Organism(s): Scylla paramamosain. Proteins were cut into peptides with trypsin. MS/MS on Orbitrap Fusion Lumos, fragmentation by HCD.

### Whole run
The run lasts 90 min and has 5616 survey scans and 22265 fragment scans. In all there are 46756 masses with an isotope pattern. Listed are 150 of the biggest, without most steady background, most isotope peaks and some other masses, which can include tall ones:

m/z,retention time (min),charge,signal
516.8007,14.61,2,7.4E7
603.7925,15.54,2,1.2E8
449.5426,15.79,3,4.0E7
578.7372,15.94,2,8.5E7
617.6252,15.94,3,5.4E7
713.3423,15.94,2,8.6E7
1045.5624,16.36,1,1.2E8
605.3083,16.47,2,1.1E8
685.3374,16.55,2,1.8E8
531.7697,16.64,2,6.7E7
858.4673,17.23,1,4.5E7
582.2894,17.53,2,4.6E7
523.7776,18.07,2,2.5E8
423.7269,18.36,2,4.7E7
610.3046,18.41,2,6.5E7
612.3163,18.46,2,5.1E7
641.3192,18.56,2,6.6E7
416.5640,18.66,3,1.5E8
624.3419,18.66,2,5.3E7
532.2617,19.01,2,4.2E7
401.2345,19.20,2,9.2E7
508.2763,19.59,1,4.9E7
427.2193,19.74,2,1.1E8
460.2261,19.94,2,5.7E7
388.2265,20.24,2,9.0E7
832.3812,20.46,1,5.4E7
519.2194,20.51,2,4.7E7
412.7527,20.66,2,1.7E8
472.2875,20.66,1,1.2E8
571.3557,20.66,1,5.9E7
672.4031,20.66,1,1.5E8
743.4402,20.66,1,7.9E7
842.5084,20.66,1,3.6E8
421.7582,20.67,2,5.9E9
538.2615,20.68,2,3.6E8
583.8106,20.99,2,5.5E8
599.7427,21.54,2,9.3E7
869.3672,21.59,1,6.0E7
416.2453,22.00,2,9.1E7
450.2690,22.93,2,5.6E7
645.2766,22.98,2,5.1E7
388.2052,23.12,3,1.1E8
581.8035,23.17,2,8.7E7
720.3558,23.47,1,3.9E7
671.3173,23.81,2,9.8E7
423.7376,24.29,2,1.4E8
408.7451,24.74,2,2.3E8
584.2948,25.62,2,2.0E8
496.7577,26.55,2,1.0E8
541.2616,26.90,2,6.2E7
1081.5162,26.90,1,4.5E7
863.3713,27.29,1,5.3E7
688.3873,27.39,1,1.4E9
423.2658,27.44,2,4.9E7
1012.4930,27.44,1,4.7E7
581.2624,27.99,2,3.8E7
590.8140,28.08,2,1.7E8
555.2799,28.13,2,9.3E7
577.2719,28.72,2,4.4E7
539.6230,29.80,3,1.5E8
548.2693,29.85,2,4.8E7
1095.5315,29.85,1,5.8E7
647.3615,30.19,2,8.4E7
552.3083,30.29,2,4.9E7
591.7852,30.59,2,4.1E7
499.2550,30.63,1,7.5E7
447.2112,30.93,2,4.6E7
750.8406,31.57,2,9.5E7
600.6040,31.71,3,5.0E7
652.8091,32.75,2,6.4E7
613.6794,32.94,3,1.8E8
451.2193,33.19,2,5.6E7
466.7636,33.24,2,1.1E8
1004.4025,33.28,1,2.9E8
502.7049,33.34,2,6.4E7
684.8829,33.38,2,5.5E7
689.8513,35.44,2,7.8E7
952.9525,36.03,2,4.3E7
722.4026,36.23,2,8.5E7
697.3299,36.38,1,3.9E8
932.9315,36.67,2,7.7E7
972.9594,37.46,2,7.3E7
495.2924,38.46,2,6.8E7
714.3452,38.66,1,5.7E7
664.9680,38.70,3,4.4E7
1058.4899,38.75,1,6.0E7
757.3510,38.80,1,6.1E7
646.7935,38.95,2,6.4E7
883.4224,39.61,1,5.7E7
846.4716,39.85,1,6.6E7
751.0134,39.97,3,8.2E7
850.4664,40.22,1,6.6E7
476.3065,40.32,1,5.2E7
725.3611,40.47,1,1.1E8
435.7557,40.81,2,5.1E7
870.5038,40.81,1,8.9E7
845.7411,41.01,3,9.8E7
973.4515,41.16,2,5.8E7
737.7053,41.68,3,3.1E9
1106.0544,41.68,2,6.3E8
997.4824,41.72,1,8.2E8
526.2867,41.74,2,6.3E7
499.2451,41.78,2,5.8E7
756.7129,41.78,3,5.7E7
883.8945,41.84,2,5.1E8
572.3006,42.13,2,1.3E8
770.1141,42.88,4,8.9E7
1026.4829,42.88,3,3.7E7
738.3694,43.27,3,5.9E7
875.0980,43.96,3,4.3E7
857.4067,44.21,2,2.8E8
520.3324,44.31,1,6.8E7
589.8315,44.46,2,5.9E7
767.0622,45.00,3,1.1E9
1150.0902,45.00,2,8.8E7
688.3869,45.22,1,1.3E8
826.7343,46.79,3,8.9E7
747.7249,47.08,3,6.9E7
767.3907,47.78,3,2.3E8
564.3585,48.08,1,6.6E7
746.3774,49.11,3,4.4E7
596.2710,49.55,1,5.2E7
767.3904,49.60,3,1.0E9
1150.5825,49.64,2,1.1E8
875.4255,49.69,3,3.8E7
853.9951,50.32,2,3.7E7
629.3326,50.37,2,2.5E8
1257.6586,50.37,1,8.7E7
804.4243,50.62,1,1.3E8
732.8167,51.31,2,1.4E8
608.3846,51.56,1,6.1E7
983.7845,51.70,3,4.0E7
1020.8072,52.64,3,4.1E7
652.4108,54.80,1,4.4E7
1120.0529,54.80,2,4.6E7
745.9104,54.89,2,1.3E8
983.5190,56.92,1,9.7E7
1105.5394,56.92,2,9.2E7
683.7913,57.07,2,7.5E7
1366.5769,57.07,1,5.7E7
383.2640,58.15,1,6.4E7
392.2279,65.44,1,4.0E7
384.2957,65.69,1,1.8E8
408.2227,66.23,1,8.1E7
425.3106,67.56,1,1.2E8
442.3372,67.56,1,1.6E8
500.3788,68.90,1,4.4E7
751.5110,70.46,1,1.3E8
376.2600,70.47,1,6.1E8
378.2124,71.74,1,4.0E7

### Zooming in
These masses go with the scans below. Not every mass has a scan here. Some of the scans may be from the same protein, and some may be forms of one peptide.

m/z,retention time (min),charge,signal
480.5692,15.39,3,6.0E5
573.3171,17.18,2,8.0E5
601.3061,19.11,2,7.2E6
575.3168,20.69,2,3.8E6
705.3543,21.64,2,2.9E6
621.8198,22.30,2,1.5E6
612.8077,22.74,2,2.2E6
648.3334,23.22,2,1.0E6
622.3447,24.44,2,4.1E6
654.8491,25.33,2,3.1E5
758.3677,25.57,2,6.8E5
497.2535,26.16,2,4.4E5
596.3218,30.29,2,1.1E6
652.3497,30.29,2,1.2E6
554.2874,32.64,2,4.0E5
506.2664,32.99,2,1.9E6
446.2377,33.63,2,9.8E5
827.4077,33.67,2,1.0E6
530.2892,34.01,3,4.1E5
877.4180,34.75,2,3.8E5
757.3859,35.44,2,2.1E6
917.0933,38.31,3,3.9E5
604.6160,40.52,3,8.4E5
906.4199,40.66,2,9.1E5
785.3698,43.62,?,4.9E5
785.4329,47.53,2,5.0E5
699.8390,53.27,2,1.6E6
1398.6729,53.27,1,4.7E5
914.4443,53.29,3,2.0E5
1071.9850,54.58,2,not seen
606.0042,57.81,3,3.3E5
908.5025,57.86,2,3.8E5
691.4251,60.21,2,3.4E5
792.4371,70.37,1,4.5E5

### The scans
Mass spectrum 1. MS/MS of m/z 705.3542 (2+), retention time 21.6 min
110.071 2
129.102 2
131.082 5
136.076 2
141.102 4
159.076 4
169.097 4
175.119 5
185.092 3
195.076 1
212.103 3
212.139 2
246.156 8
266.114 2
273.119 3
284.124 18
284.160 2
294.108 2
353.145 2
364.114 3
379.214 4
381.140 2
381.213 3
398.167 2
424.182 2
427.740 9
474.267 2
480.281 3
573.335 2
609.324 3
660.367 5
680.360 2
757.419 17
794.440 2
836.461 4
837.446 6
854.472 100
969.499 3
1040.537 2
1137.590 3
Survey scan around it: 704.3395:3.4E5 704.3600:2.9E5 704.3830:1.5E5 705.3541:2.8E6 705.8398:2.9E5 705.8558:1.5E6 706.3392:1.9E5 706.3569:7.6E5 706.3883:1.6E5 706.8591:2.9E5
Match: SANPADPPSVVEAR
ID confidence: 0.99
From: Lysosomal Pro-X carboxypeptidase (O3P69_016575, A0AAW0SXZ5)
Fragment ions: a2 131.082, PA-CO internal 141.102, b2 159.076, PA internal 169.097, y1 175.119, PS internal 185.092, NP internal 212.103, y2 246.156, b3 273.119, PAD internal 284.124, PSV internal 284.160, b4-NH3 353.145, y7^2+ 379.214, PPSV internal 381.213, NPAD internal 398.167, b5-NH3 424.182, y8^2+ 427.740, y4 474.267, PPSVV internal 480.281, y5 573.335, PPSVVE internal 609.324, y6 660.367, y7 757.419, y8-H2O 836.461, y8-NH3 837.446, y8 854.472, y9 969.499, y10 1040.537, y11 1137.590

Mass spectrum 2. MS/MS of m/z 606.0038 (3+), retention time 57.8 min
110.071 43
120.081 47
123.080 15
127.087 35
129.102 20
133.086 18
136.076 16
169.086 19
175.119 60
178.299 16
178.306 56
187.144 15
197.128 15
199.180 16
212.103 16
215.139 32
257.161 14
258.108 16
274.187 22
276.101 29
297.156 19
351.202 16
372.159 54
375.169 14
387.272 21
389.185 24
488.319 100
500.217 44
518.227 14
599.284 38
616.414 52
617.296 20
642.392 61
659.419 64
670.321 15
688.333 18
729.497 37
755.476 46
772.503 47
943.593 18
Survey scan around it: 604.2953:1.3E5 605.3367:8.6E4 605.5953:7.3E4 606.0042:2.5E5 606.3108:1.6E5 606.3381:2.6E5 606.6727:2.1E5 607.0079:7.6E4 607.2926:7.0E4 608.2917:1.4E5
Match: ELM(ox)QVAAADVIK(carb)TLVR
ID confidence: 0.90
From: Alpha-N-acetylglucosaminidase (O3P69_002610, A0AAW0ULL0)
Fragment ions: y1 175.119, a2 215.139, y2-NH3 257.161, AAD internal 258.108, y2 274.187, M(ox)Q internal 276.101, b3-H2O 372.159, M(ox)QV internal 375.169, y3 387.272, LM(ox)Q internal 389.185, y4 488.319, b4-H2O 500.217, b4 518.227, b5-H2O 599.284, b5 617.296, y5-NH3 642.392, y5 659.419, b6-H2O 670.321, b6 688.333, y6-NH3 755.476, y6 772.503

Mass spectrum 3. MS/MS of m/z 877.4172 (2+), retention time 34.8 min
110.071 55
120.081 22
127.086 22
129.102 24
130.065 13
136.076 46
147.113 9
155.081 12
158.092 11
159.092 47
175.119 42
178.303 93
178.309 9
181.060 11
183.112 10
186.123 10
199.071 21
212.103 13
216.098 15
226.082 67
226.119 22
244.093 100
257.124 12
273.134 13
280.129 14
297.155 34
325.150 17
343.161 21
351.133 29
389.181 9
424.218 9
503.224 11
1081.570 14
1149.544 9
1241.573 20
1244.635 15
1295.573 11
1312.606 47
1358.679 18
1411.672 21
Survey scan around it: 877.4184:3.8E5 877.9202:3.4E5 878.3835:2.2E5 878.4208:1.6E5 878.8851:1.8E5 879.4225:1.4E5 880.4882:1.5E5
Match: ENVVATNRPQYNWY
ID confidence: 0.90
From: NADH dehydrogenase [ubiquinone] 1 beta subcomplex subunit 10 (O3P69_006029, A0AAW0U4H6)
Fragment ions: Y immonium 136.076, W immonium 159.092, a2 216.098, b2-H2O 226.082, PQ internal 226.119, b2 244.093, b3-H2O 325.150, b3 343.161, PQY internal 389.181, b4-H2O 424.218, PQYN internal 503.224, y9 1241.573, y10-NH3 1295.573, y10 1312.606, y11 1411.672

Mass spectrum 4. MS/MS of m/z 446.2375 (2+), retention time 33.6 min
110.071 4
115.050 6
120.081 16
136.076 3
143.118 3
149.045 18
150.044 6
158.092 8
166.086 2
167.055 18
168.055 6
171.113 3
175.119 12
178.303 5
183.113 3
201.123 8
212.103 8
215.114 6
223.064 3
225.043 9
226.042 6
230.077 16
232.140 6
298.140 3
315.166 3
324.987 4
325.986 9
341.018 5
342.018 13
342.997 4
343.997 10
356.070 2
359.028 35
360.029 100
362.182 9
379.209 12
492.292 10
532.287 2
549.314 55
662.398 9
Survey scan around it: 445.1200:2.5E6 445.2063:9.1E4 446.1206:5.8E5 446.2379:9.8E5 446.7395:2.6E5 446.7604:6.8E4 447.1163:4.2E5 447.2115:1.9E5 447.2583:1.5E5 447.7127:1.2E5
Match: GGDLGLFGR
ID confidence: 0.99
From: Peptidyl-prolyl cis-trans isomerase (O3P69_007969, A0AAW0T0I4)
Fragment ions: b2 115.050, F immonium 120.081, y1-NH3 158.092, y1 175.119, y2-NH3 215.114, b3 230.077, y2 232.140, y3-NH3 362.182, y3 379.209, y4 492.292, y5-NH3 532.287, y5 549.314, y6 662.398

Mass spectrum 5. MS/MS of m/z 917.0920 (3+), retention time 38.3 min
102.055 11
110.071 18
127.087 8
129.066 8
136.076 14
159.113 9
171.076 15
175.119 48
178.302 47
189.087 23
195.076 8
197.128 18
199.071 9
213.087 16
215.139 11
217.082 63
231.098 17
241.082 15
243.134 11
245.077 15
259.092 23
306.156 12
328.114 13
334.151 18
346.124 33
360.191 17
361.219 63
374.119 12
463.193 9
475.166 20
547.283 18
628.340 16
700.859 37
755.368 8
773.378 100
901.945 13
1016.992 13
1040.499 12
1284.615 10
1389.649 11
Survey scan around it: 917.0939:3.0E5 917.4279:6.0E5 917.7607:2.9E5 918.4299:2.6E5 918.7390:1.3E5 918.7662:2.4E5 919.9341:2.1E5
Match: TDEEIETETSVDVGSLRDPEADSVR
ID confidence: 0.90
From: Cytochrome b-c1 complex subunit Rieske, mitochondrial (O3P69_016937, A0AAW0TUF3)
Fragment ions: E immonium 102.055, y1 175.119, a2 189.087, b2-H2O 199.071, DP internal 213.087, EI-CO internal 215.139, b2 217.082, ET internal 231.098, EE-H2O internal 241.082, EI internal 243.134, DE internal 245.077, EE internal 259.092, b3-H2O 328.114, b3 346.124, y3 361.219, DEE internal 374.119, b4 475.166, y5 547.283, y13^2+ 700.859, y7-H2O 755.368, y7 773.378, y17^2+ 901.945, y19^2+ 1016.992, y12-NH3 1284.615

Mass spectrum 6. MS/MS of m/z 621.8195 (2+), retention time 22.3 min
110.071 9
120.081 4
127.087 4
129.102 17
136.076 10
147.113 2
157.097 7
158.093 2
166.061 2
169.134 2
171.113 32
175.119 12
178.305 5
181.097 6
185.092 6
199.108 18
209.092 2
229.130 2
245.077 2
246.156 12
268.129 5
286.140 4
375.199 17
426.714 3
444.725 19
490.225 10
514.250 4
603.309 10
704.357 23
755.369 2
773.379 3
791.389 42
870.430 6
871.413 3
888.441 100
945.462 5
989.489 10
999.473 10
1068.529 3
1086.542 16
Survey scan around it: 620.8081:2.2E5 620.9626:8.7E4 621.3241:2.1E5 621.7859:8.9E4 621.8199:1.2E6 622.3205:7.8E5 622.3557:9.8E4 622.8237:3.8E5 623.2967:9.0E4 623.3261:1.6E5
Match: GVPTPSTIDEAR
ID confidence: 0.99
From: Plasminogen receptor (KT) (O3P69_001704, A0AAW0UYX0)
Fragment ions: a2 129.102, b2 157.097, y1-NH3 158.093, PT-CO internal 171.113, y1 175.119, PT-H2O internal 181.097, PS internal 185.092, PT internal 199.108, y2-NH3 229.130, DE internal 245.077, y2 246.156, TPS-H2O internal 268.129, TPS internal 286.140, y3 375.199, y8^2+ 444.725, y4 490.225, PSTID internal 514.250, y5 603.309, y6 704.357, y7-H2O 773.379, y7 791.389, y8-H2O 870.430, y8-NH3 871.413, y8 888.441, y9 989.489, b11 1068.529, y10 1086.542

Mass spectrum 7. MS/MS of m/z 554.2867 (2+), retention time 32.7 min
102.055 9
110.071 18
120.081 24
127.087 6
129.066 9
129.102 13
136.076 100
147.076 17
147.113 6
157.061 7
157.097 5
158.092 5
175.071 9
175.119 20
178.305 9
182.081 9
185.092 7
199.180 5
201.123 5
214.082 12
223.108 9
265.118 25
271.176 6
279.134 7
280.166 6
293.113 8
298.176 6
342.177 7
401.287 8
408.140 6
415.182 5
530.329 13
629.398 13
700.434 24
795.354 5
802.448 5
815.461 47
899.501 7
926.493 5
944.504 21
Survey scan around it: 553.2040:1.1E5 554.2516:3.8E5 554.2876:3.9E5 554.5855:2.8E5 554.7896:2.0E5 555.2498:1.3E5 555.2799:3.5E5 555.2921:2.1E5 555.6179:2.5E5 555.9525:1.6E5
Match: YEDAVELIR
ID confidence: 0.99
From: Protein tyrosine phosphatase type IVA 3 (O3P69_006410, A0AAW0U765)
Fragment ions: E immonium 102.055, Y immonium 136.076, y1-NH3 158.092, y1 175.119, a2 265.118, y2-NH3 271.176, b2 293.113, y3 401.287, b3 408.140, EDAV internal 415.182, y4 530.329, y5 629.398, y6 700.434, y7 815.461, y8-H2O 926.493, y8 944.504

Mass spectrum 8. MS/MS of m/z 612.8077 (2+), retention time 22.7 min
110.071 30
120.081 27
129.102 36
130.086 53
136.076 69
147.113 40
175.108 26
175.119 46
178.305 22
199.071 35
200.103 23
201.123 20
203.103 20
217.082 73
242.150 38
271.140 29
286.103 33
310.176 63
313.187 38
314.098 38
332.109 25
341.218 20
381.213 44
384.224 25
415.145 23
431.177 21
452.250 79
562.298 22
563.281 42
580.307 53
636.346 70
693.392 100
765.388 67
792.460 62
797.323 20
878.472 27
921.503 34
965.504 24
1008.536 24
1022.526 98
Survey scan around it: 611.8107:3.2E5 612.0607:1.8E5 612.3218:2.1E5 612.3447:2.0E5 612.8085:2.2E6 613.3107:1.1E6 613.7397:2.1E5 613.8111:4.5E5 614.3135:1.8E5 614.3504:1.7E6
Match: TTGSLEGQLYR
ID confidence: 0.90
From: Cathepsin L1-like (O3P69_019055, A0AAW0T869)
Fragment ions: Y immonium 136.076, a2 175.108, y1 175.119, b2 203.103, y5 636.346, y6 765.388, y7 878.472, y8 965.504, y9 1022.526

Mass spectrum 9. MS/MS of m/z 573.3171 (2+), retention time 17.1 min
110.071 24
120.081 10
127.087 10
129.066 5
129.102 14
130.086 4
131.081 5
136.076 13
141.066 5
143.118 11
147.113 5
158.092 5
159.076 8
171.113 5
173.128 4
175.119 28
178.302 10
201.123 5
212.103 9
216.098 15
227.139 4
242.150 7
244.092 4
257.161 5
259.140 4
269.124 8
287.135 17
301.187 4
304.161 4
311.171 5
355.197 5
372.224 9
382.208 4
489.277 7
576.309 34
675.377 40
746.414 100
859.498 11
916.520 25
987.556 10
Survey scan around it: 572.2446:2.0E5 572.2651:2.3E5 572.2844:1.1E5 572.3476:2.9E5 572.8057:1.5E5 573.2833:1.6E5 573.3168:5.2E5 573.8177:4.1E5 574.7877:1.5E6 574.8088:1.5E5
Match: ASAGIAVSSQVR
ID confidence: 0.99
From: Cytochrome b-c1 complex subunit Rieske, mitochondrial (O3P69_016937, A0AAW0TUF3)
Fragment ions: AG internal 129.066, a2 131.081, b2-H2O 141.066, GI-CO internal 143.118, y1-NH3 158.092, b2 159.076, GI internal 171.113, y1 175.119, b3-H2O 212.103, SQ internal 216.098, AGI internal 242.150, y2-NH3 257.161, a4 259.140, b4-H2O 269.124, b4 287.135, b5-H2O 382.208, y4 489.277, y5 576.309, y6 675.377, y7 746.414, y8 859.498, y9 916.520, y10 987.556

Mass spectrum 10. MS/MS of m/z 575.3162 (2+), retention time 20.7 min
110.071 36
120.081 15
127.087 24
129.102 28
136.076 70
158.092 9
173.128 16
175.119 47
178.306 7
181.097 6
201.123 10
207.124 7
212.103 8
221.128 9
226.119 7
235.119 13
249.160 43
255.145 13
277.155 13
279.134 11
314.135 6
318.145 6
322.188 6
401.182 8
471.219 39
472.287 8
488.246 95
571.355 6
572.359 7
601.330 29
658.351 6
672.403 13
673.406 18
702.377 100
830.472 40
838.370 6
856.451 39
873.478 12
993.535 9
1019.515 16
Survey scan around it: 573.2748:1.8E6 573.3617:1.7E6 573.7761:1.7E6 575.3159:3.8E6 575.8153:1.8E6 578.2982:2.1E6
Match: IYK(carb)TIPSER
ID confidence: 0.90
From: NADH dehydrogenase [ubiquinone] 1 alpha subcomplex subunit 13 (O3P69_019298, A0AAW0SZC5)
Fragment ions: Y immonium 136.076, y1-NH3 158.092, y1 175.119, a2 249.160, b2 277.155, PSE internal 314.135, y4-NH3 471.219, y4 488.246, y5 601.330, y6 702.377, y7-NH3 856.451, y7 873.478, y8-NH3 1019.515

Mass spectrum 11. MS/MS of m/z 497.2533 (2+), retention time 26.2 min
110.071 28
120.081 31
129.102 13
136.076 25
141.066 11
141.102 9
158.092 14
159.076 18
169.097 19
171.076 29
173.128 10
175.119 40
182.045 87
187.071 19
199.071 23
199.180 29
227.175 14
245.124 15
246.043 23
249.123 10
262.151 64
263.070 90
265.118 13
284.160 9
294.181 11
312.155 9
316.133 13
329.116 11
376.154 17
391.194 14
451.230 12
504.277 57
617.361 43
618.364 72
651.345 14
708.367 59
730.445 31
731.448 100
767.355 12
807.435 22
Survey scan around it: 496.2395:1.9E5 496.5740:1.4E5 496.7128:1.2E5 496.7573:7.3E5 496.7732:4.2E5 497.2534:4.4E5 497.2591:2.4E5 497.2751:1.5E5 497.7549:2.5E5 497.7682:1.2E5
Match: GEVGSIFER
ID confidence: 0.99
From: Dolichyl-diphosphooligosaccharide--protein glycosyltransferase subunit 2 (O3P69_001945, A0AAW0V0E2)
Fragment ions: F immonium 120.081, y1-NH3 158.092, a2 159.076, y1 175.119, b2 187.071, y3 451.230, y5 651.345, y6 708.367, y7 807.435

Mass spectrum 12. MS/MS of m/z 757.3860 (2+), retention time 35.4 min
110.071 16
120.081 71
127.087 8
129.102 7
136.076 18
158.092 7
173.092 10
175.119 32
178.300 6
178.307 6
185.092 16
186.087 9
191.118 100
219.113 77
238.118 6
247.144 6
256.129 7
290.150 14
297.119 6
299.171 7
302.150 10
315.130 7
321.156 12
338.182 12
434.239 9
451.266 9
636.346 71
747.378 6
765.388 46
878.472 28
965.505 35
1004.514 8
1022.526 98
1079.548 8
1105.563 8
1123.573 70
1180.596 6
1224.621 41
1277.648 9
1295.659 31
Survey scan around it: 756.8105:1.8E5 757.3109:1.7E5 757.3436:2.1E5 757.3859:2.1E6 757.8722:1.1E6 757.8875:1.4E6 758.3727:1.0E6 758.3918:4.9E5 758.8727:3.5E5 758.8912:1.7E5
Compared with scan 8, this peptide measures about 289.16 Da heavier. Shared peaks include scan 8's y1, y5, y6, y7, y8 and y9.
Match: AFATTGSLEGQLYR
ID confidence: 0.99
From: Cathepsin L1-like (O3P69_019055, A0AAW0T869)
Fragment ions: F immonium 120.081, Y immonium 136.076, y1-NH3 158.092, AT internal 173.092, y1 175.119, GQ internal 186.087, a2 191.118, b2 219.113, b3 290.150, EGQ-H2O internal 297.119, GQL internal 299.171, EGQ internal 315.130, y2-NH3 321.156, y2 338.182, y3-NH3 434.239, y3 451.266, y5 636.346, y6-H2O 747.378, y6 765.388, y7 878.472, y8 965.505, y9-H2O 1004.514, y9 1022.526, y10-H2O 1105.563, y10 1123.573, y11 1224.621, y12-H2O 1277.648, y12 1295.659

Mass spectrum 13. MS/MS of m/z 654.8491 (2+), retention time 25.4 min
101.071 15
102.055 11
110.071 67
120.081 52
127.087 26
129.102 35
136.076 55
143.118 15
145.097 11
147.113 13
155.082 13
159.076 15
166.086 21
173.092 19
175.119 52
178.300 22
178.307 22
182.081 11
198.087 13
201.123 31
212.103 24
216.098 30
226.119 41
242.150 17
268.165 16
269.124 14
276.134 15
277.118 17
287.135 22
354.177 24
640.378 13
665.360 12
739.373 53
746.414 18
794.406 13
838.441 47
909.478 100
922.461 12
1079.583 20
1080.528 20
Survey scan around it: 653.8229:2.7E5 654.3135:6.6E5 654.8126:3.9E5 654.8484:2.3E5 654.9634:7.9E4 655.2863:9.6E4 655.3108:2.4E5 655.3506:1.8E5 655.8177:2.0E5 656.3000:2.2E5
Against scan 9, the neutral mass is about 163.06 Da heavier. Shared peaks include that scan's b2 and b4. Moved by the same mass: that scan's y5 to 739.373 (y6 here), y6 to 838.441 (y7 here), y7 to 909.478 (y8 here), y9 to 1079.583 (y10 here).
Match: ASAGIAVSSQVRY
ID confidence: 0.99
From: Cytochrome b-c1 complex subunit Rieske, mitochondrial (O3P69_016937, A0AAW0TUF3)
Fragment ions: Q immonium 101.071, Y immonium 136.076, b2 159.076, y1 182.081, SAG-H2O internal 198.087, b3-H2O 212.103, SAG internal 216.098, AGI internal 242.150, b4-H2O 269.124, b4 287.135, y6 739.373, y7 838.441, y8 909.478, y10 1079.583

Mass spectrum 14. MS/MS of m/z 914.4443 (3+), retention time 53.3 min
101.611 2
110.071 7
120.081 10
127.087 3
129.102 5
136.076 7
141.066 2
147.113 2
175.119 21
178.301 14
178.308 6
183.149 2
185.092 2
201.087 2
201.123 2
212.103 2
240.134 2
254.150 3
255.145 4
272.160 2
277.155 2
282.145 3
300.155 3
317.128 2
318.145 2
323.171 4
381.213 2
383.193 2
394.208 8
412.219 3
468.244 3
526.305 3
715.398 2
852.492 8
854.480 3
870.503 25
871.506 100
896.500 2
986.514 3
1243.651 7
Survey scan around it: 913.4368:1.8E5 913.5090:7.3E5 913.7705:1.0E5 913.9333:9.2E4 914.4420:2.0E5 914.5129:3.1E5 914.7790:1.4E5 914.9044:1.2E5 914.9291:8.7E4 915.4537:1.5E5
Match: EAVEKPFAEDLDTFYPSSPIGDSVK
ID confidence: 0.60
From: Alpha-N-acetylglucosaminidase (O3P69_002610, A0AAW0ULL0), if the peptide is right
Fragment ions: F immonium 120.081, y1-H2O 129.102, Y immonium 136.076, y1 147.113, b2 201.087, a3 272.160, b3-H2O 282.145, b3 300.155, y7 715.398, y10 986.514

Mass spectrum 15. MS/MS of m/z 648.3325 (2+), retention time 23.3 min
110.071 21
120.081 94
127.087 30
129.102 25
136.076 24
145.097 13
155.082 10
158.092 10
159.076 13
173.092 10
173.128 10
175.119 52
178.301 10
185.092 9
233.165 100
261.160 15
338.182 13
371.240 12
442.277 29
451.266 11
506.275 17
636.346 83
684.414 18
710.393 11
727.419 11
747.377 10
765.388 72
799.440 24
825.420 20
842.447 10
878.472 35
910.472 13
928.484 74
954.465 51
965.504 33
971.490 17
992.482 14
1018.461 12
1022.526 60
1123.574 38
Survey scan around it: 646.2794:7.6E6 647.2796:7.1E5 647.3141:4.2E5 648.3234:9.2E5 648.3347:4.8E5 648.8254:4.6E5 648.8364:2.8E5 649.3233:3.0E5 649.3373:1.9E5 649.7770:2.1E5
Relative to scan 8, this peptide measures about 71.05 Da heavier. Recurring here: that scan's y1, y5, y6, y7, y8 and y9.
Match: ATTGSLEGQLYR
ID confidence: 0.99
From: Cathepsin L1-like (O3P69_019055, A0AAW0T869)
Fragment ions: Y immonium 136.076, a2 145.097, b2-H2O 155.082, y1-NH3 158.092, TG internal 159.076, b2 173.092, y1 175.119, y2 338.182, y3 451.266, y5 636.346, y6-H2O 747.377, y6 765.388, y7 878.472, y8 965.504, y9 1022.526, y10 1123.574

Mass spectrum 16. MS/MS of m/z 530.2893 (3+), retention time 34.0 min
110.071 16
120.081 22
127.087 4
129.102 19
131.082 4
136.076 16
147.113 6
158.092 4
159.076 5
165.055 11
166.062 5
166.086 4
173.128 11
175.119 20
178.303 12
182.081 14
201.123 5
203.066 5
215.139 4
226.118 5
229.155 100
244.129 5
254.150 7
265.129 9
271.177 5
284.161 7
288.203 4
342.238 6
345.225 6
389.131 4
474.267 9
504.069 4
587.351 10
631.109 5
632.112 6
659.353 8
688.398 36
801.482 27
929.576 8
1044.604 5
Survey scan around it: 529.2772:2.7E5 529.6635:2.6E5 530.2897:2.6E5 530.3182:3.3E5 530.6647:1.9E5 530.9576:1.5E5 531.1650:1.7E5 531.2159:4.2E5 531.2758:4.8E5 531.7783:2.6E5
Match: ASLSDADKITLEVAR
ID confidence: 0.99
From: H(+)-transporting two-sector ATPase (O3P69_014476, A0AAW0TBR7)
Fragment ions: a2 131.082, y1-NH3 158.092, b2 159.076, y1 175.119, b3-H2O 254.150, y3 345.225, SDAD internal 389.131, y4 474.267, y5 587.351, y12^2+ 659.353, y6 688.398, y7 801.482, y8 929.576, y9 1044.604

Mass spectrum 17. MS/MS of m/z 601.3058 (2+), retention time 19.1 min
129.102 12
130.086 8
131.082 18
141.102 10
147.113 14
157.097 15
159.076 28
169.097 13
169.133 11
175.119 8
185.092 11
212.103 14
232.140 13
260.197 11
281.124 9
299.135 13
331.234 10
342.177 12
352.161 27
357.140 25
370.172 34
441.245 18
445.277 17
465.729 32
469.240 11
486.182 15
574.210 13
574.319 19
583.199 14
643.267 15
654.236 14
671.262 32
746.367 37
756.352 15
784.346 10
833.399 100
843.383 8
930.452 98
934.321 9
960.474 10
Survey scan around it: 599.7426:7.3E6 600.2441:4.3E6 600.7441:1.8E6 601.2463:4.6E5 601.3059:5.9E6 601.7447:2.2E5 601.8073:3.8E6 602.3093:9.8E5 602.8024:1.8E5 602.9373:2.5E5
Match: SAIPSGDENALK
ID confidence: 0.99
From: Cathepsin L1-like (O3P69_019055, A0AAW0T869)
Fragment ions: y1-H2O 129.102, y1-NH3 130.086, a2 131.082, y1 147.113, PS-CO internal 157.097, b2 159.076, PS internal 185.092, y2 260.197, y3 331.234, PSGD internal 357.140, y4 445.277, y9^2+ 465.729, PSGDE internal 486.182, y5 574.319, y7 746.367, y8 833.399, y9 930.452

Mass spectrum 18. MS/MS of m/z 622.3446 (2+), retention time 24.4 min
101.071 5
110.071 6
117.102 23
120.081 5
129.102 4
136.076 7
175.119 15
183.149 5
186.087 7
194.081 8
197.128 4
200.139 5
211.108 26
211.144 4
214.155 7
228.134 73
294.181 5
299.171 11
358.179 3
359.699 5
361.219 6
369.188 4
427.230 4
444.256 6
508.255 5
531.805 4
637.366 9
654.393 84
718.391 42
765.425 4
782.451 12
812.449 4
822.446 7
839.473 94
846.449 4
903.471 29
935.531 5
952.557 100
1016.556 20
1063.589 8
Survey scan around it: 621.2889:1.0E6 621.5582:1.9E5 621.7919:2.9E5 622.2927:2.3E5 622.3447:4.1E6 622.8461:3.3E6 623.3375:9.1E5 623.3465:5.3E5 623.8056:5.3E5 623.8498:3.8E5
Match: VQIGQPIM(ox)SVR
ID confidence: 0.99
From: Ribosomal protein L10 (D2DSZ1)
Fragment ions: Q immonium 101.071, y1 175.119, a2 200.139, b2-NH3 211.108, b2 228.134, QIG internal 299.171, PIM(ox) internal 358.179, y6^2+ 359.699, y3 361.219, QIGQ internal 427.230, y4-CH4SO 444.256, y4 508.255, y6-CH4SO 654.393, y6 718.391, y7-CH4SO 782.451, y8-CH4SO 839.473, y7 846.449, y8 903.471, y9-CH4SO 952.557, y9 1016.556

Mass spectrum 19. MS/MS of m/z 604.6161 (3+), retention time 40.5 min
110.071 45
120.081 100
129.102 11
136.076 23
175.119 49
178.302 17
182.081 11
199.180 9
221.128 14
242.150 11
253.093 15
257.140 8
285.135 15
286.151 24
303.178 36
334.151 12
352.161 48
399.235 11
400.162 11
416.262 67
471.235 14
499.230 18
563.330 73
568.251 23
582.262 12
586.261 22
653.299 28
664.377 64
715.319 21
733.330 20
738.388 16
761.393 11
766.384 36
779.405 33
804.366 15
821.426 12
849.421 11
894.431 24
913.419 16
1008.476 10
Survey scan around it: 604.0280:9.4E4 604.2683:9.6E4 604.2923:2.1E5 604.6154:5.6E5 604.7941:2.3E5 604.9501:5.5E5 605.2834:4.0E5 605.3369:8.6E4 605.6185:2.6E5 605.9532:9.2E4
Match: VDHFSFANDDTFLQR
ID confidence: 0.99
From: Lysosomal Pro-X carboxypeptidase (O3P69_016575, A0AAW0SXZ5)
Fragment ions: H immonium 110.071, F immonium 120.081, y1 175.119, LQ internal 242.150, DH internal 253.093, HF-CO internal 257.140, HF internal 285.135, y2-NH3 286.151, y2 303.178, b3-H2O 334.151, b3 352.161, y3-NH3 399.235, DHF internal 400.162, y3 416.262, a4 471.235, b4 499.230, y4 563.330, b5-H2O 568.251, b5 586.261, y5 664.377, b6-H2O 715.319, b6 733.330, y6-H2O 761.393, y6 779.405, b7 804.366, y7 894.431, y8 1008.476

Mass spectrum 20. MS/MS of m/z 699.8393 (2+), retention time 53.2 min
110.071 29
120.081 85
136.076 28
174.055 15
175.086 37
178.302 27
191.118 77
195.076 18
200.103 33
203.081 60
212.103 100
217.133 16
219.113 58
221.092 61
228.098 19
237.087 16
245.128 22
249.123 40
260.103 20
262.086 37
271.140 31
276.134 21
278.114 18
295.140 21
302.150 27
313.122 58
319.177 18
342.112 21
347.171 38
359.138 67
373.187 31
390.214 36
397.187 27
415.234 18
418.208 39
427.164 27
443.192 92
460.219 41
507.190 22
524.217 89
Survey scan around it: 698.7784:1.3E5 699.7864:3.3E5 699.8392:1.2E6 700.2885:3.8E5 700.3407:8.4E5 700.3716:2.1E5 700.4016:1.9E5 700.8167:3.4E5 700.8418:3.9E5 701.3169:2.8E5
Match: AFAGAITSGVPNM(ox)F
ID confidence: 0.90
From: Cytochrome b-c1 complex subunit 8 (O3P69_018620, A0AAW0T3V9)
Fragment ions: F immonium 120.081, a2 191.118, AGA internal 200.103, b2 219.113, y2-CH4SO 249.123, FAG internal 276.134, y2 313.122, a4 319.177, b4 347.171, PNM(ox) internal 359.138, a5 390.214, b5 418.208, y3 427.164, y4-CH4SO 460.219, y4-NH3 507.190, y4 524.217

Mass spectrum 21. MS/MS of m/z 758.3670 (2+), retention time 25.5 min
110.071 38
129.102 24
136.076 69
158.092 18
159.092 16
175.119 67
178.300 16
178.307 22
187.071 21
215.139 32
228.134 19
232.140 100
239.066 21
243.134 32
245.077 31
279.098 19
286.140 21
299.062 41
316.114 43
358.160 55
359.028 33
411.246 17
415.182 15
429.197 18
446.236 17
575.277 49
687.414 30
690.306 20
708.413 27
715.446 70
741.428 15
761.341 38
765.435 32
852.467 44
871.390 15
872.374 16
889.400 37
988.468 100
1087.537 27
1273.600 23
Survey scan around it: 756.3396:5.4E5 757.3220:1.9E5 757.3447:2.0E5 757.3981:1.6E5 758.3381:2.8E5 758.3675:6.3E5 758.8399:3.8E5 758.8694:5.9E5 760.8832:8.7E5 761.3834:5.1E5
Match: IEDAVVQADEVDGR
ID confidence: 0.99
From: Dolichyl-diphosphooligosaccharide--protein glycosyltransferase subunit 2 (O3P69_001945, A0AAW0V0E2)
Fragment ions: y1-NH3 158.092, y1 175.119, DA internal 187.071, a2 215.139, VQ internal 228.134, y2 232.140, b2 243.134, ED internal 245.077, DAV internal 286.140, EDA internal 316.114, b3 358.160, EDAV internal 415.182, b4 429.197, y4 446.236, y5 575.277, y6 690.306, y7 761.341, y8-H2O 871.390, y8-NH3 872.374, y8 889.400, y9 988.468, y10 1087.537, y12 1273.600

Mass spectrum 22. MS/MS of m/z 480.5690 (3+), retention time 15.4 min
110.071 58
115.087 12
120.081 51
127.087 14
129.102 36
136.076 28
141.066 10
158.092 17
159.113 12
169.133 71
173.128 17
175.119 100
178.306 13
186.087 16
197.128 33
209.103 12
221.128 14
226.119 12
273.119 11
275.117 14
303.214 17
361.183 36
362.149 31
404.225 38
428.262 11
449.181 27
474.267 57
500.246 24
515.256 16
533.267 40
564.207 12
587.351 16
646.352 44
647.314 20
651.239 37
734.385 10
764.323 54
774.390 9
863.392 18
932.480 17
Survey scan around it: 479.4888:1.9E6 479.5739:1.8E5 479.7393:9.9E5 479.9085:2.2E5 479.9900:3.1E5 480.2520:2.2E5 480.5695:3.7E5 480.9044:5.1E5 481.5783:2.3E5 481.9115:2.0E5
Match: KNQEFM(ox)LETQR
ID confidence: 0.99
From: Plasminogen receptor (KT) (O3P69_001704, A0AAW0UYX0)
Fragment ions: F immonium 120.081, y1-NH3 158.092, y1 175.119, b2-NH3 226.119, y3 404.225, b4 500.246, y4-H2O 515.256, y4 533.267, y5 646.352, b5 647.314

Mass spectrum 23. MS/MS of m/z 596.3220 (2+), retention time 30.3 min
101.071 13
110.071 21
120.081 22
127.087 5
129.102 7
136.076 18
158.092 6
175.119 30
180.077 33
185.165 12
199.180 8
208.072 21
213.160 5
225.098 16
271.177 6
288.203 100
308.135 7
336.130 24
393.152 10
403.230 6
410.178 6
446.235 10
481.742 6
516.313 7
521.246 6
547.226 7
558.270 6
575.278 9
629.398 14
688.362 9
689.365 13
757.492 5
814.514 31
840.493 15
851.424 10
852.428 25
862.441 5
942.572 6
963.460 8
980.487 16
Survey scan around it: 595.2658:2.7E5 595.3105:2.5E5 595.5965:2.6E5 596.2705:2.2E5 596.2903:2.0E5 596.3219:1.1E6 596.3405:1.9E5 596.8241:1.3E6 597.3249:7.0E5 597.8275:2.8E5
Match: VLQYLEAAER
ID confidence: 0.99
From: Alpha-2-macroglobulin (O3P69_017494, A0AAW0TWQ8)
Fragment ions: Q immonium 101.071, Y immonium 136.076, y1-NH3 158.092, y1 175.119, a2 185.165, b2 213.160, y4 446.235, y5 575.278, y6 688.362, y7 851.424

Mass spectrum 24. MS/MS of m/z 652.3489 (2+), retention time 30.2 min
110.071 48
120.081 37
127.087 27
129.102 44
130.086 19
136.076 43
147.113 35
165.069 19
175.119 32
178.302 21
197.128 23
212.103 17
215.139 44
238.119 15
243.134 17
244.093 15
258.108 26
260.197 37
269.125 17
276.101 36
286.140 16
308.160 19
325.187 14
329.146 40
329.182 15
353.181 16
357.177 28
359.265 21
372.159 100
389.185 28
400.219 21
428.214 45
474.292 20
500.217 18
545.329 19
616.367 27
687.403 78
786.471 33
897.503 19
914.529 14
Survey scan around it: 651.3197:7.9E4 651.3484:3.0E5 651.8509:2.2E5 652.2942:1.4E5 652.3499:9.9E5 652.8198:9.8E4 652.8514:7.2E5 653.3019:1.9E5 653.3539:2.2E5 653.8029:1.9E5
Match: ELM(ox)QVAAADVIK
ID confidence: 0.99
From: Alpha-N-acetylglucosaminidase (O3P69_002610, A0AAW0ULL0)
Fragment ions: y1-H2O 129.102, y1-NH3 130.086, y1 147.113, a2 215.139, b2 243.134, AAD internal 258.108, y2 260.197, M(ox)Q internal 276.101, ADV internal 286.140, AAAD internal 329.146, AADV internal 357.177, y3 359.265, b3-H2O 372.159, LM(ox)Q internal 389.185, y4 474.292, b4-H2O 500.217, y5 545.329, y6 616.367, y7 687.403, y8 786.471, y9-NH3 897.503, y9 914.529

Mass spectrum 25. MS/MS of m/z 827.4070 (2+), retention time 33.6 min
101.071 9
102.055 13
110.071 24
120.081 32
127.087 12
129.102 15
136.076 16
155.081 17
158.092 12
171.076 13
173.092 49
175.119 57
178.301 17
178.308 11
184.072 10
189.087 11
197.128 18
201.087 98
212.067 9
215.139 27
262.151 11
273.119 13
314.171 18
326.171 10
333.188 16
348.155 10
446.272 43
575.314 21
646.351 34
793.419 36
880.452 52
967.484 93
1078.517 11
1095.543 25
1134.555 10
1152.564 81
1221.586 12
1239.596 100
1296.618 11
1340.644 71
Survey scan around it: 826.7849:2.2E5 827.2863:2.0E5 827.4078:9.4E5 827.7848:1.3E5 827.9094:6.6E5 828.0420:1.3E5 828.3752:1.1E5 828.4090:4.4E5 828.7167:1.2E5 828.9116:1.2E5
Match: AEITSGQSSFAELASR
ID confidence: 0.99
From: Peptidyl-prolyl cis-trans isomerase (O3P69_007969, A0AAW0T0I4)
Fragment ions: Q immonium 101.071, E immonium 102.055, F immonium 120.081, y1-NH3 158.092, TS-H2O internal 171.076, a2 173.092, y1 175.119, TS internal 189.087, IT-H2O internal 197.128, b2 201.087, IT internal 215.139, y2 262.151, SGQ internal 273.119, b3 314.171, y3 333.188, FAE internal 348.155, y4 446.272, y5 575.314, y6 646.351, y7 793.419, y8 880.452, y9 967.484, y10-NH3 1078.517, y10 1095.543, y11-H2O 1134.555, y11 1152.564, y12-H2O 1221.586, y12 1239.596, y13 1340.644

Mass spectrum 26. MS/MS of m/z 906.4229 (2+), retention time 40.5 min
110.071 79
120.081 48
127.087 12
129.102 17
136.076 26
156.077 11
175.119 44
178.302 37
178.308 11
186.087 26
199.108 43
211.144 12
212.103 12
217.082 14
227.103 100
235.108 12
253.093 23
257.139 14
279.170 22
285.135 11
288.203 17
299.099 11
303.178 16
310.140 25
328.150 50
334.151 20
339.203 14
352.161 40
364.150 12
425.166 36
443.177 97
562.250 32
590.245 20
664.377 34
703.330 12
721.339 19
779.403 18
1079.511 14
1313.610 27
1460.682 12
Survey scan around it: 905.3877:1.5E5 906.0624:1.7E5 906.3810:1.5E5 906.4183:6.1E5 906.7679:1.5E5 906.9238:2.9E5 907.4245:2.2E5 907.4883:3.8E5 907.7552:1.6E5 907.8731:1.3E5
The same neutral mass as scan 19, at another charge and at about the same time. Recurring here: that scan's b3, y1, y2, y5 and y6.
Match: VDHFSFANDDTFLQR
ID confidence: 0.99
From: Lysosomal Pro-X carboxypeptidase (O3P69_016575, A0AAW0SXZ5)
Fragment ions: H immonium 110.071, F immonium 120.081, y1 175.119, y2 303.178, b3-H2O 334.151, b3 352.161, DTF internal 364.150, y5 664.377, y6 779.403, y9 1079.511, y11 1313.610, y12 1460.682

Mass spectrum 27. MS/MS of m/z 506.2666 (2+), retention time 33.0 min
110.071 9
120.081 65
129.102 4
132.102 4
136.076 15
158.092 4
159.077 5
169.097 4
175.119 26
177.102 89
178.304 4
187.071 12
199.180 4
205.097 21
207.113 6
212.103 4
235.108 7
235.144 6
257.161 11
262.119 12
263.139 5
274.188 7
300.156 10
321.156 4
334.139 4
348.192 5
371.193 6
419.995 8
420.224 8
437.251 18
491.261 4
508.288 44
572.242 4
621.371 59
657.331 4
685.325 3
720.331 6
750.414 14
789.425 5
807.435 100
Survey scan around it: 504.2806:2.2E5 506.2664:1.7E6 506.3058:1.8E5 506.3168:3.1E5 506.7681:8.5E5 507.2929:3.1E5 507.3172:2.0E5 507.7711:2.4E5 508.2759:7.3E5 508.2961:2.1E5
Match: GFGELAYVR
ID confidence: 0.99
From: Cytochrome b-c1 complex subunit 8 (O3P69_018620, A0AAW0T3V9)
Fragment ions: F immonium 120.081, Y immonium 136.076, y1-NH3 158.092, GE-CO internal 159.077, y1 175.119, a2 177.102, GE internal 187.071, b2 205.097, AY-CO internal 207.113, AY internal 235.108, YV-CO internal 235.144, y2-NH3 257.161, b3 262.119, YV internal 263.139, y2 274.188, GEL internal 300.156, FGE internal 334.139, LAY internal 348.192, GELA internal 371.193, y3-NH3 420.224, y3 437.251, y4-NH3 491.261, y4 508.288, y5 621.371, b7-H2O 720.331, y6 750.414, y7-H2O 789.425, y7 807.435

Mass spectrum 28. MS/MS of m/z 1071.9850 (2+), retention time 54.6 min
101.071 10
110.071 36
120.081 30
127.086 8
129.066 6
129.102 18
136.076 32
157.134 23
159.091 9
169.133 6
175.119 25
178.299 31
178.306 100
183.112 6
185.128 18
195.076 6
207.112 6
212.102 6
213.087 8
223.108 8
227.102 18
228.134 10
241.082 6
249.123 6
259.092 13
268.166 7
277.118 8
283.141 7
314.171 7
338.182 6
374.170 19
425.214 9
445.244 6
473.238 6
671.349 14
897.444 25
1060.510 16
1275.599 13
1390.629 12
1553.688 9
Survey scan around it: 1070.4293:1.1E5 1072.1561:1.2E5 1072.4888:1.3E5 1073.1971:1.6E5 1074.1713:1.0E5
Match: ALEEFYDSQYPEFVSYR
ID confidence: 0.99
From: H(+)-transporting two-sector ATPase (O3P69_014476, A0AAW0TBR7)
Fragment ions: Q immonium 101.071, F immonium 120.081, Y immonium 136.076, a2 157.134, y1 175.119, b2 185.128, b3 314.171, y2 338.182, PEF internal 374.170, y3 425.214, PEFV internal 473.238, y5 671.349, y7 897.444, y8 1060.510, y10 1275.599, y11 1390.629, y12 1553.688

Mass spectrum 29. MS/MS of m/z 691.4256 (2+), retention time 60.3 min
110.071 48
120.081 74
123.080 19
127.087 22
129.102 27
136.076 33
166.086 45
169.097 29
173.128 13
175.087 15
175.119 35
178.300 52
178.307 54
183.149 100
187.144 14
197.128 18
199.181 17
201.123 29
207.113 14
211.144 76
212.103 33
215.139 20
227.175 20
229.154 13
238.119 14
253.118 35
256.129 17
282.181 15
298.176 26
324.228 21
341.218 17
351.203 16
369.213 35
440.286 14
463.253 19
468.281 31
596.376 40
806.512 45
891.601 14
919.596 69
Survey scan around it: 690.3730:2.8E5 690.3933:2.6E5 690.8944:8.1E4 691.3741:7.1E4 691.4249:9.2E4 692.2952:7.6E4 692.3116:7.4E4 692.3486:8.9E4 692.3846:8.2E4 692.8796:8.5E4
Match: KPGTLVPLLPLSF
ID confidence: 0.90
From: Plasminogen receptor (KT) (O3P69_001704, A0AAW0UYX0)
Fragment ions: F immonium 120.081, y1 166.086, PGT-H2O internal 238.119, y2 253.118, PGT internal 256.129, PLS internal 298.176, PLL internal 324.228, PGTL internal 369.213, y4 463.253, PGTLV internal 468.281, b6 596.376, b8 806.512, a9 891.601, b9 919.596

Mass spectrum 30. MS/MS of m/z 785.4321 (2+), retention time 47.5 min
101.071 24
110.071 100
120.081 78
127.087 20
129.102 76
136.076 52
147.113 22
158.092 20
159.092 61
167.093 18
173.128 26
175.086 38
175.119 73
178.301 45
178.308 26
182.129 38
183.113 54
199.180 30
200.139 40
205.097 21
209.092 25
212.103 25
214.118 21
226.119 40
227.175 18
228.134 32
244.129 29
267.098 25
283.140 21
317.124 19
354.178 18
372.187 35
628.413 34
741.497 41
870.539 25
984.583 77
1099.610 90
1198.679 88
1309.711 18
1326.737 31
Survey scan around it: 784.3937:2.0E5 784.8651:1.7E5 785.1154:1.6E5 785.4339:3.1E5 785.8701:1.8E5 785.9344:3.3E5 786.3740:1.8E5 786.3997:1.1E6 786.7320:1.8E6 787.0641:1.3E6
Match: DKQVDNEILNILR
ID confidence: 0.99
From: NADH dehydrogenase [ubiquinone] 1 beta subcomplex subunit 10 (O3P69_006029, A0AAW0U4H6)
Fragment ions: Q immonium 101.071, y1-NH3 158.092, y1 175.119, b2-H2O 226.119, b2 244.129, b3-H2O 354.178, b3 372.187, y5 628.413, y6 741.497, y7 870.539, y8 984.583, y9 1099.610, y10 1198.679, y11-NH3 1309.711, y11 1326.737

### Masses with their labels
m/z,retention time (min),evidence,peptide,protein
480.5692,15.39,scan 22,KNQEFM(ox)LETQR,Plasminogen receptor (KT) (A0AAW0UYX0)
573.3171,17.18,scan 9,ASAGIAVSSQVR,"Cytochrome b-c1 complex subunit Rieske, mitochondrial (A0AAW0TUF3)"
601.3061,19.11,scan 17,SAIPSGDENALK,Cathepsin L1-like (A0AAW0T869)
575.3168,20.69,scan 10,IYK(carb)TIPSER,NADH dehydrogenase [ubiquinone] 1 alpha subcomplex subunit 13 (A0AAW0SZC5)
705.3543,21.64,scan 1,SANPADPPSVVEAR,Lysosomal Pro-X carboxypeptidase (A0AAW0SXZ5)
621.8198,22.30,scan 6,GVPTPSTIDEAR,Plasminogen receptor (KT) (A0AAW0UYX0)
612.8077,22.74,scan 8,TTGSLEGQLYR,Cathepsin L1-like (A0AAW0T869)
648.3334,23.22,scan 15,ATTGSLEGQLYR,Cathepsin L1-like (A0AAW0T869)
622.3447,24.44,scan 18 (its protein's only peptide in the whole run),VQIGQPIM(ox)SVR,Ribosomal protein L10 (D2DSZ1) (rests on one peptide)
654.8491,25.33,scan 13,ASAGIAVSSQVRY,"Cytochrome b-c1 complex subunit Rieske, mitochondrial (A0AAW0TUF3)"
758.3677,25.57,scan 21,IEDAVVQADEVDGR,Dolichyl-diphosphooligosaccharide--protein glycosyltransferase subunit 2 (A0AAW0V0E2)
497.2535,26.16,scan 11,GEVGSIFER,Dolichyl-diphosphooligosaccharide--protein glycosyltransferase subunit 2 (A0AAW0V0E2)
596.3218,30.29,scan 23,VLQYLEAAER,Alpha-2-macroglobulin (A0AAW0TWQ8)
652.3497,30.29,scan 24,ELM(ox)QVAAADVIK,Alpha-N-acetylglucosaminidase (A0AAW0ULL0)
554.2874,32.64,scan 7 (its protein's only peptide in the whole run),YEDAVELIR,Protein tyrosine phosphatase type IVA 3 (A0AAW0U765) (rests on one peptide)
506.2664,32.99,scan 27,GFGELAYVR,Cytochrome b-c1 complex subunit 8 (A0AAW0T3V9)
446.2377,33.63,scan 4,GGDLGLFGR,Peptidyl-prolyl cis-trans isomerase (A0AAW0T0I4)
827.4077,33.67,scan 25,AEITSGQSSFAELASR,Peptidyl-prolyl cis-trans isomerase (A0AAW0T0I4)
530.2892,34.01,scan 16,ASLSDADKITLEVAR,H(+)-transporting two-sector ATPase (A0AAW0TBR7)
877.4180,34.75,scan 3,ENVVATNRPQYNWY,NADH dehydrogenase [ubiquinone] 1 beta subcomplex subunit 10 (A0AAW0U4H6)
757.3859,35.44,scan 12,AFATTGSLEGQLYR,Cathepsin L1-like (A0AAW0T869)
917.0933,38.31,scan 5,TDEEIETETSVDVGSLRDPEADSVR,"Cytochrome b-c1 complex subunit Rieske, mitochondrial (A0AAW0TUF3)"
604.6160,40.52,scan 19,VDHFSFANDDTFLQR,Lysosomal Pro-X carboxypeptidase (A0AAW0SXZ5)
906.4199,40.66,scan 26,VDHFSFANDDTFLQR,Lysosomal Pro-X carboxypeptidase (A0AAW0SXZ5)
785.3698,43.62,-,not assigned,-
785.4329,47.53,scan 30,DKQVDNEILNILR,NADH dehydrogenase [ubiquinone] 1 beta subcomplex subunit 10 (A0AAW0U4H6)
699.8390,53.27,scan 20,AFAGAITSGVPNM(ox)F,Cytochrome b-c1 complex subunit 8 (A0AAW0T3V9)
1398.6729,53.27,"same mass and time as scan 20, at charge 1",AFAGAITSGVPNM(ox)F,Cytochrome b-c1 complex subunit 8 (A0AAW0T3V9)
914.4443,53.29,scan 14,EAVEKPFAEDLDTFYPSSPIGDSVK (uncertain),"Alpha-N-acetylglucosaminidase (A0AAW0ULL0), if the peptide is right"
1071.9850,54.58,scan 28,ALEEFYDSQYPEFVSYR,H(+)-transporting two-sector ATPase (A0AAW0TBR7)
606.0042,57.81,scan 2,ELM(ox)QVAAADVIK(carb)TLVR,Alpha-N-acetylglucosaminidase (A0AAW0ULL0)
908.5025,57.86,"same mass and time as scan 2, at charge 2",ELM(ox)QVAAADVIK(carb)TLVR,Alpha-N-acetylglucosaminidase (A0AAW0ULL0)
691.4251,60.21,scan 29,KPGTLVPLLPLSF,Plasminogen receptor (KT) (A0AAW0UYX0)
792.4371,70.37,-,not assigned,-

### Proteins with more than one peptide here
- Scans 1, 19 and 26: 2 peptides of Lysosomal Pro-X carboxypeptidase (O3P69_016575, A0AAW0SXZ5). These scans cover residues 34-48 and 411-424 of its 443 residues.
- Scans 2 and 24: 2 peptides of Alpha-N-acetylglucosaminidase (O3P69_002610, A0AAW0ULL0). These scans cover residues 636-651 of its 832 residues. Scan 14 may belong here too.
- Scans 3 and 30: 2 peptides of NADH dehydrogenase [ubiquinone] 1 beta subcomplex subunit 10 (O3P69_006029, A0AAW0U4H6). These scans cover residues 30-43 and 74-86 of its 160 residues.
- Scans 4 and 25: 2 peptides of Peptidyl-prolyl cis-trans isomerase (O3P69_007969, A0AAW0T0I4). These scans cover residues 72-87 and 97-105 of its 141 residues.
- Scans 5, 9 and 13: 3 peptides of Cytochrome b-c1 complex subunit Rieske, mitochondrial (O3P69_016937, A0AAW0TUF3). These scans cover residues 65-77 and 180-204 of its 274 residues.
- Scans 6, 22 and 29: 3 peptides of Plasminogen receptor (KT) (O3P69_001704, A0AAW0UYX0). These scans cover residues 14-24, 76-88 and 125-136 of its 157 residues.
- Scans 8, 12, 15 and 17: 4 peptides of Cathepsin L1-like (O3P69_019055, A0AAW0T869). These scans cover residues 147-160 and 231-242 of its 335 residues.
- Scans 11 and 21: 2 peptides of Dolichyl-diphosphooligosaccharide--protein glycosyltransferase subunit 2 (O3P69_001945, A0AAW0V0E2). These scans cover residues 170-192 of its 652 residues.
- Scans 16 and 28: 2 peptides of H(+)-transporting two-sector ATPase (O3P69_014476, A0AAW0TBR7). These scans cover residues 448-464 and 487-501 of its 605 residues.
- Scans 20 and 27: 2 peptides of Cytochrome b-c1 complex subunit 8 (O3P69_018620, A0AAW0T3V9). These scans cover residues 4-12 and 26-39 of its 82 residues.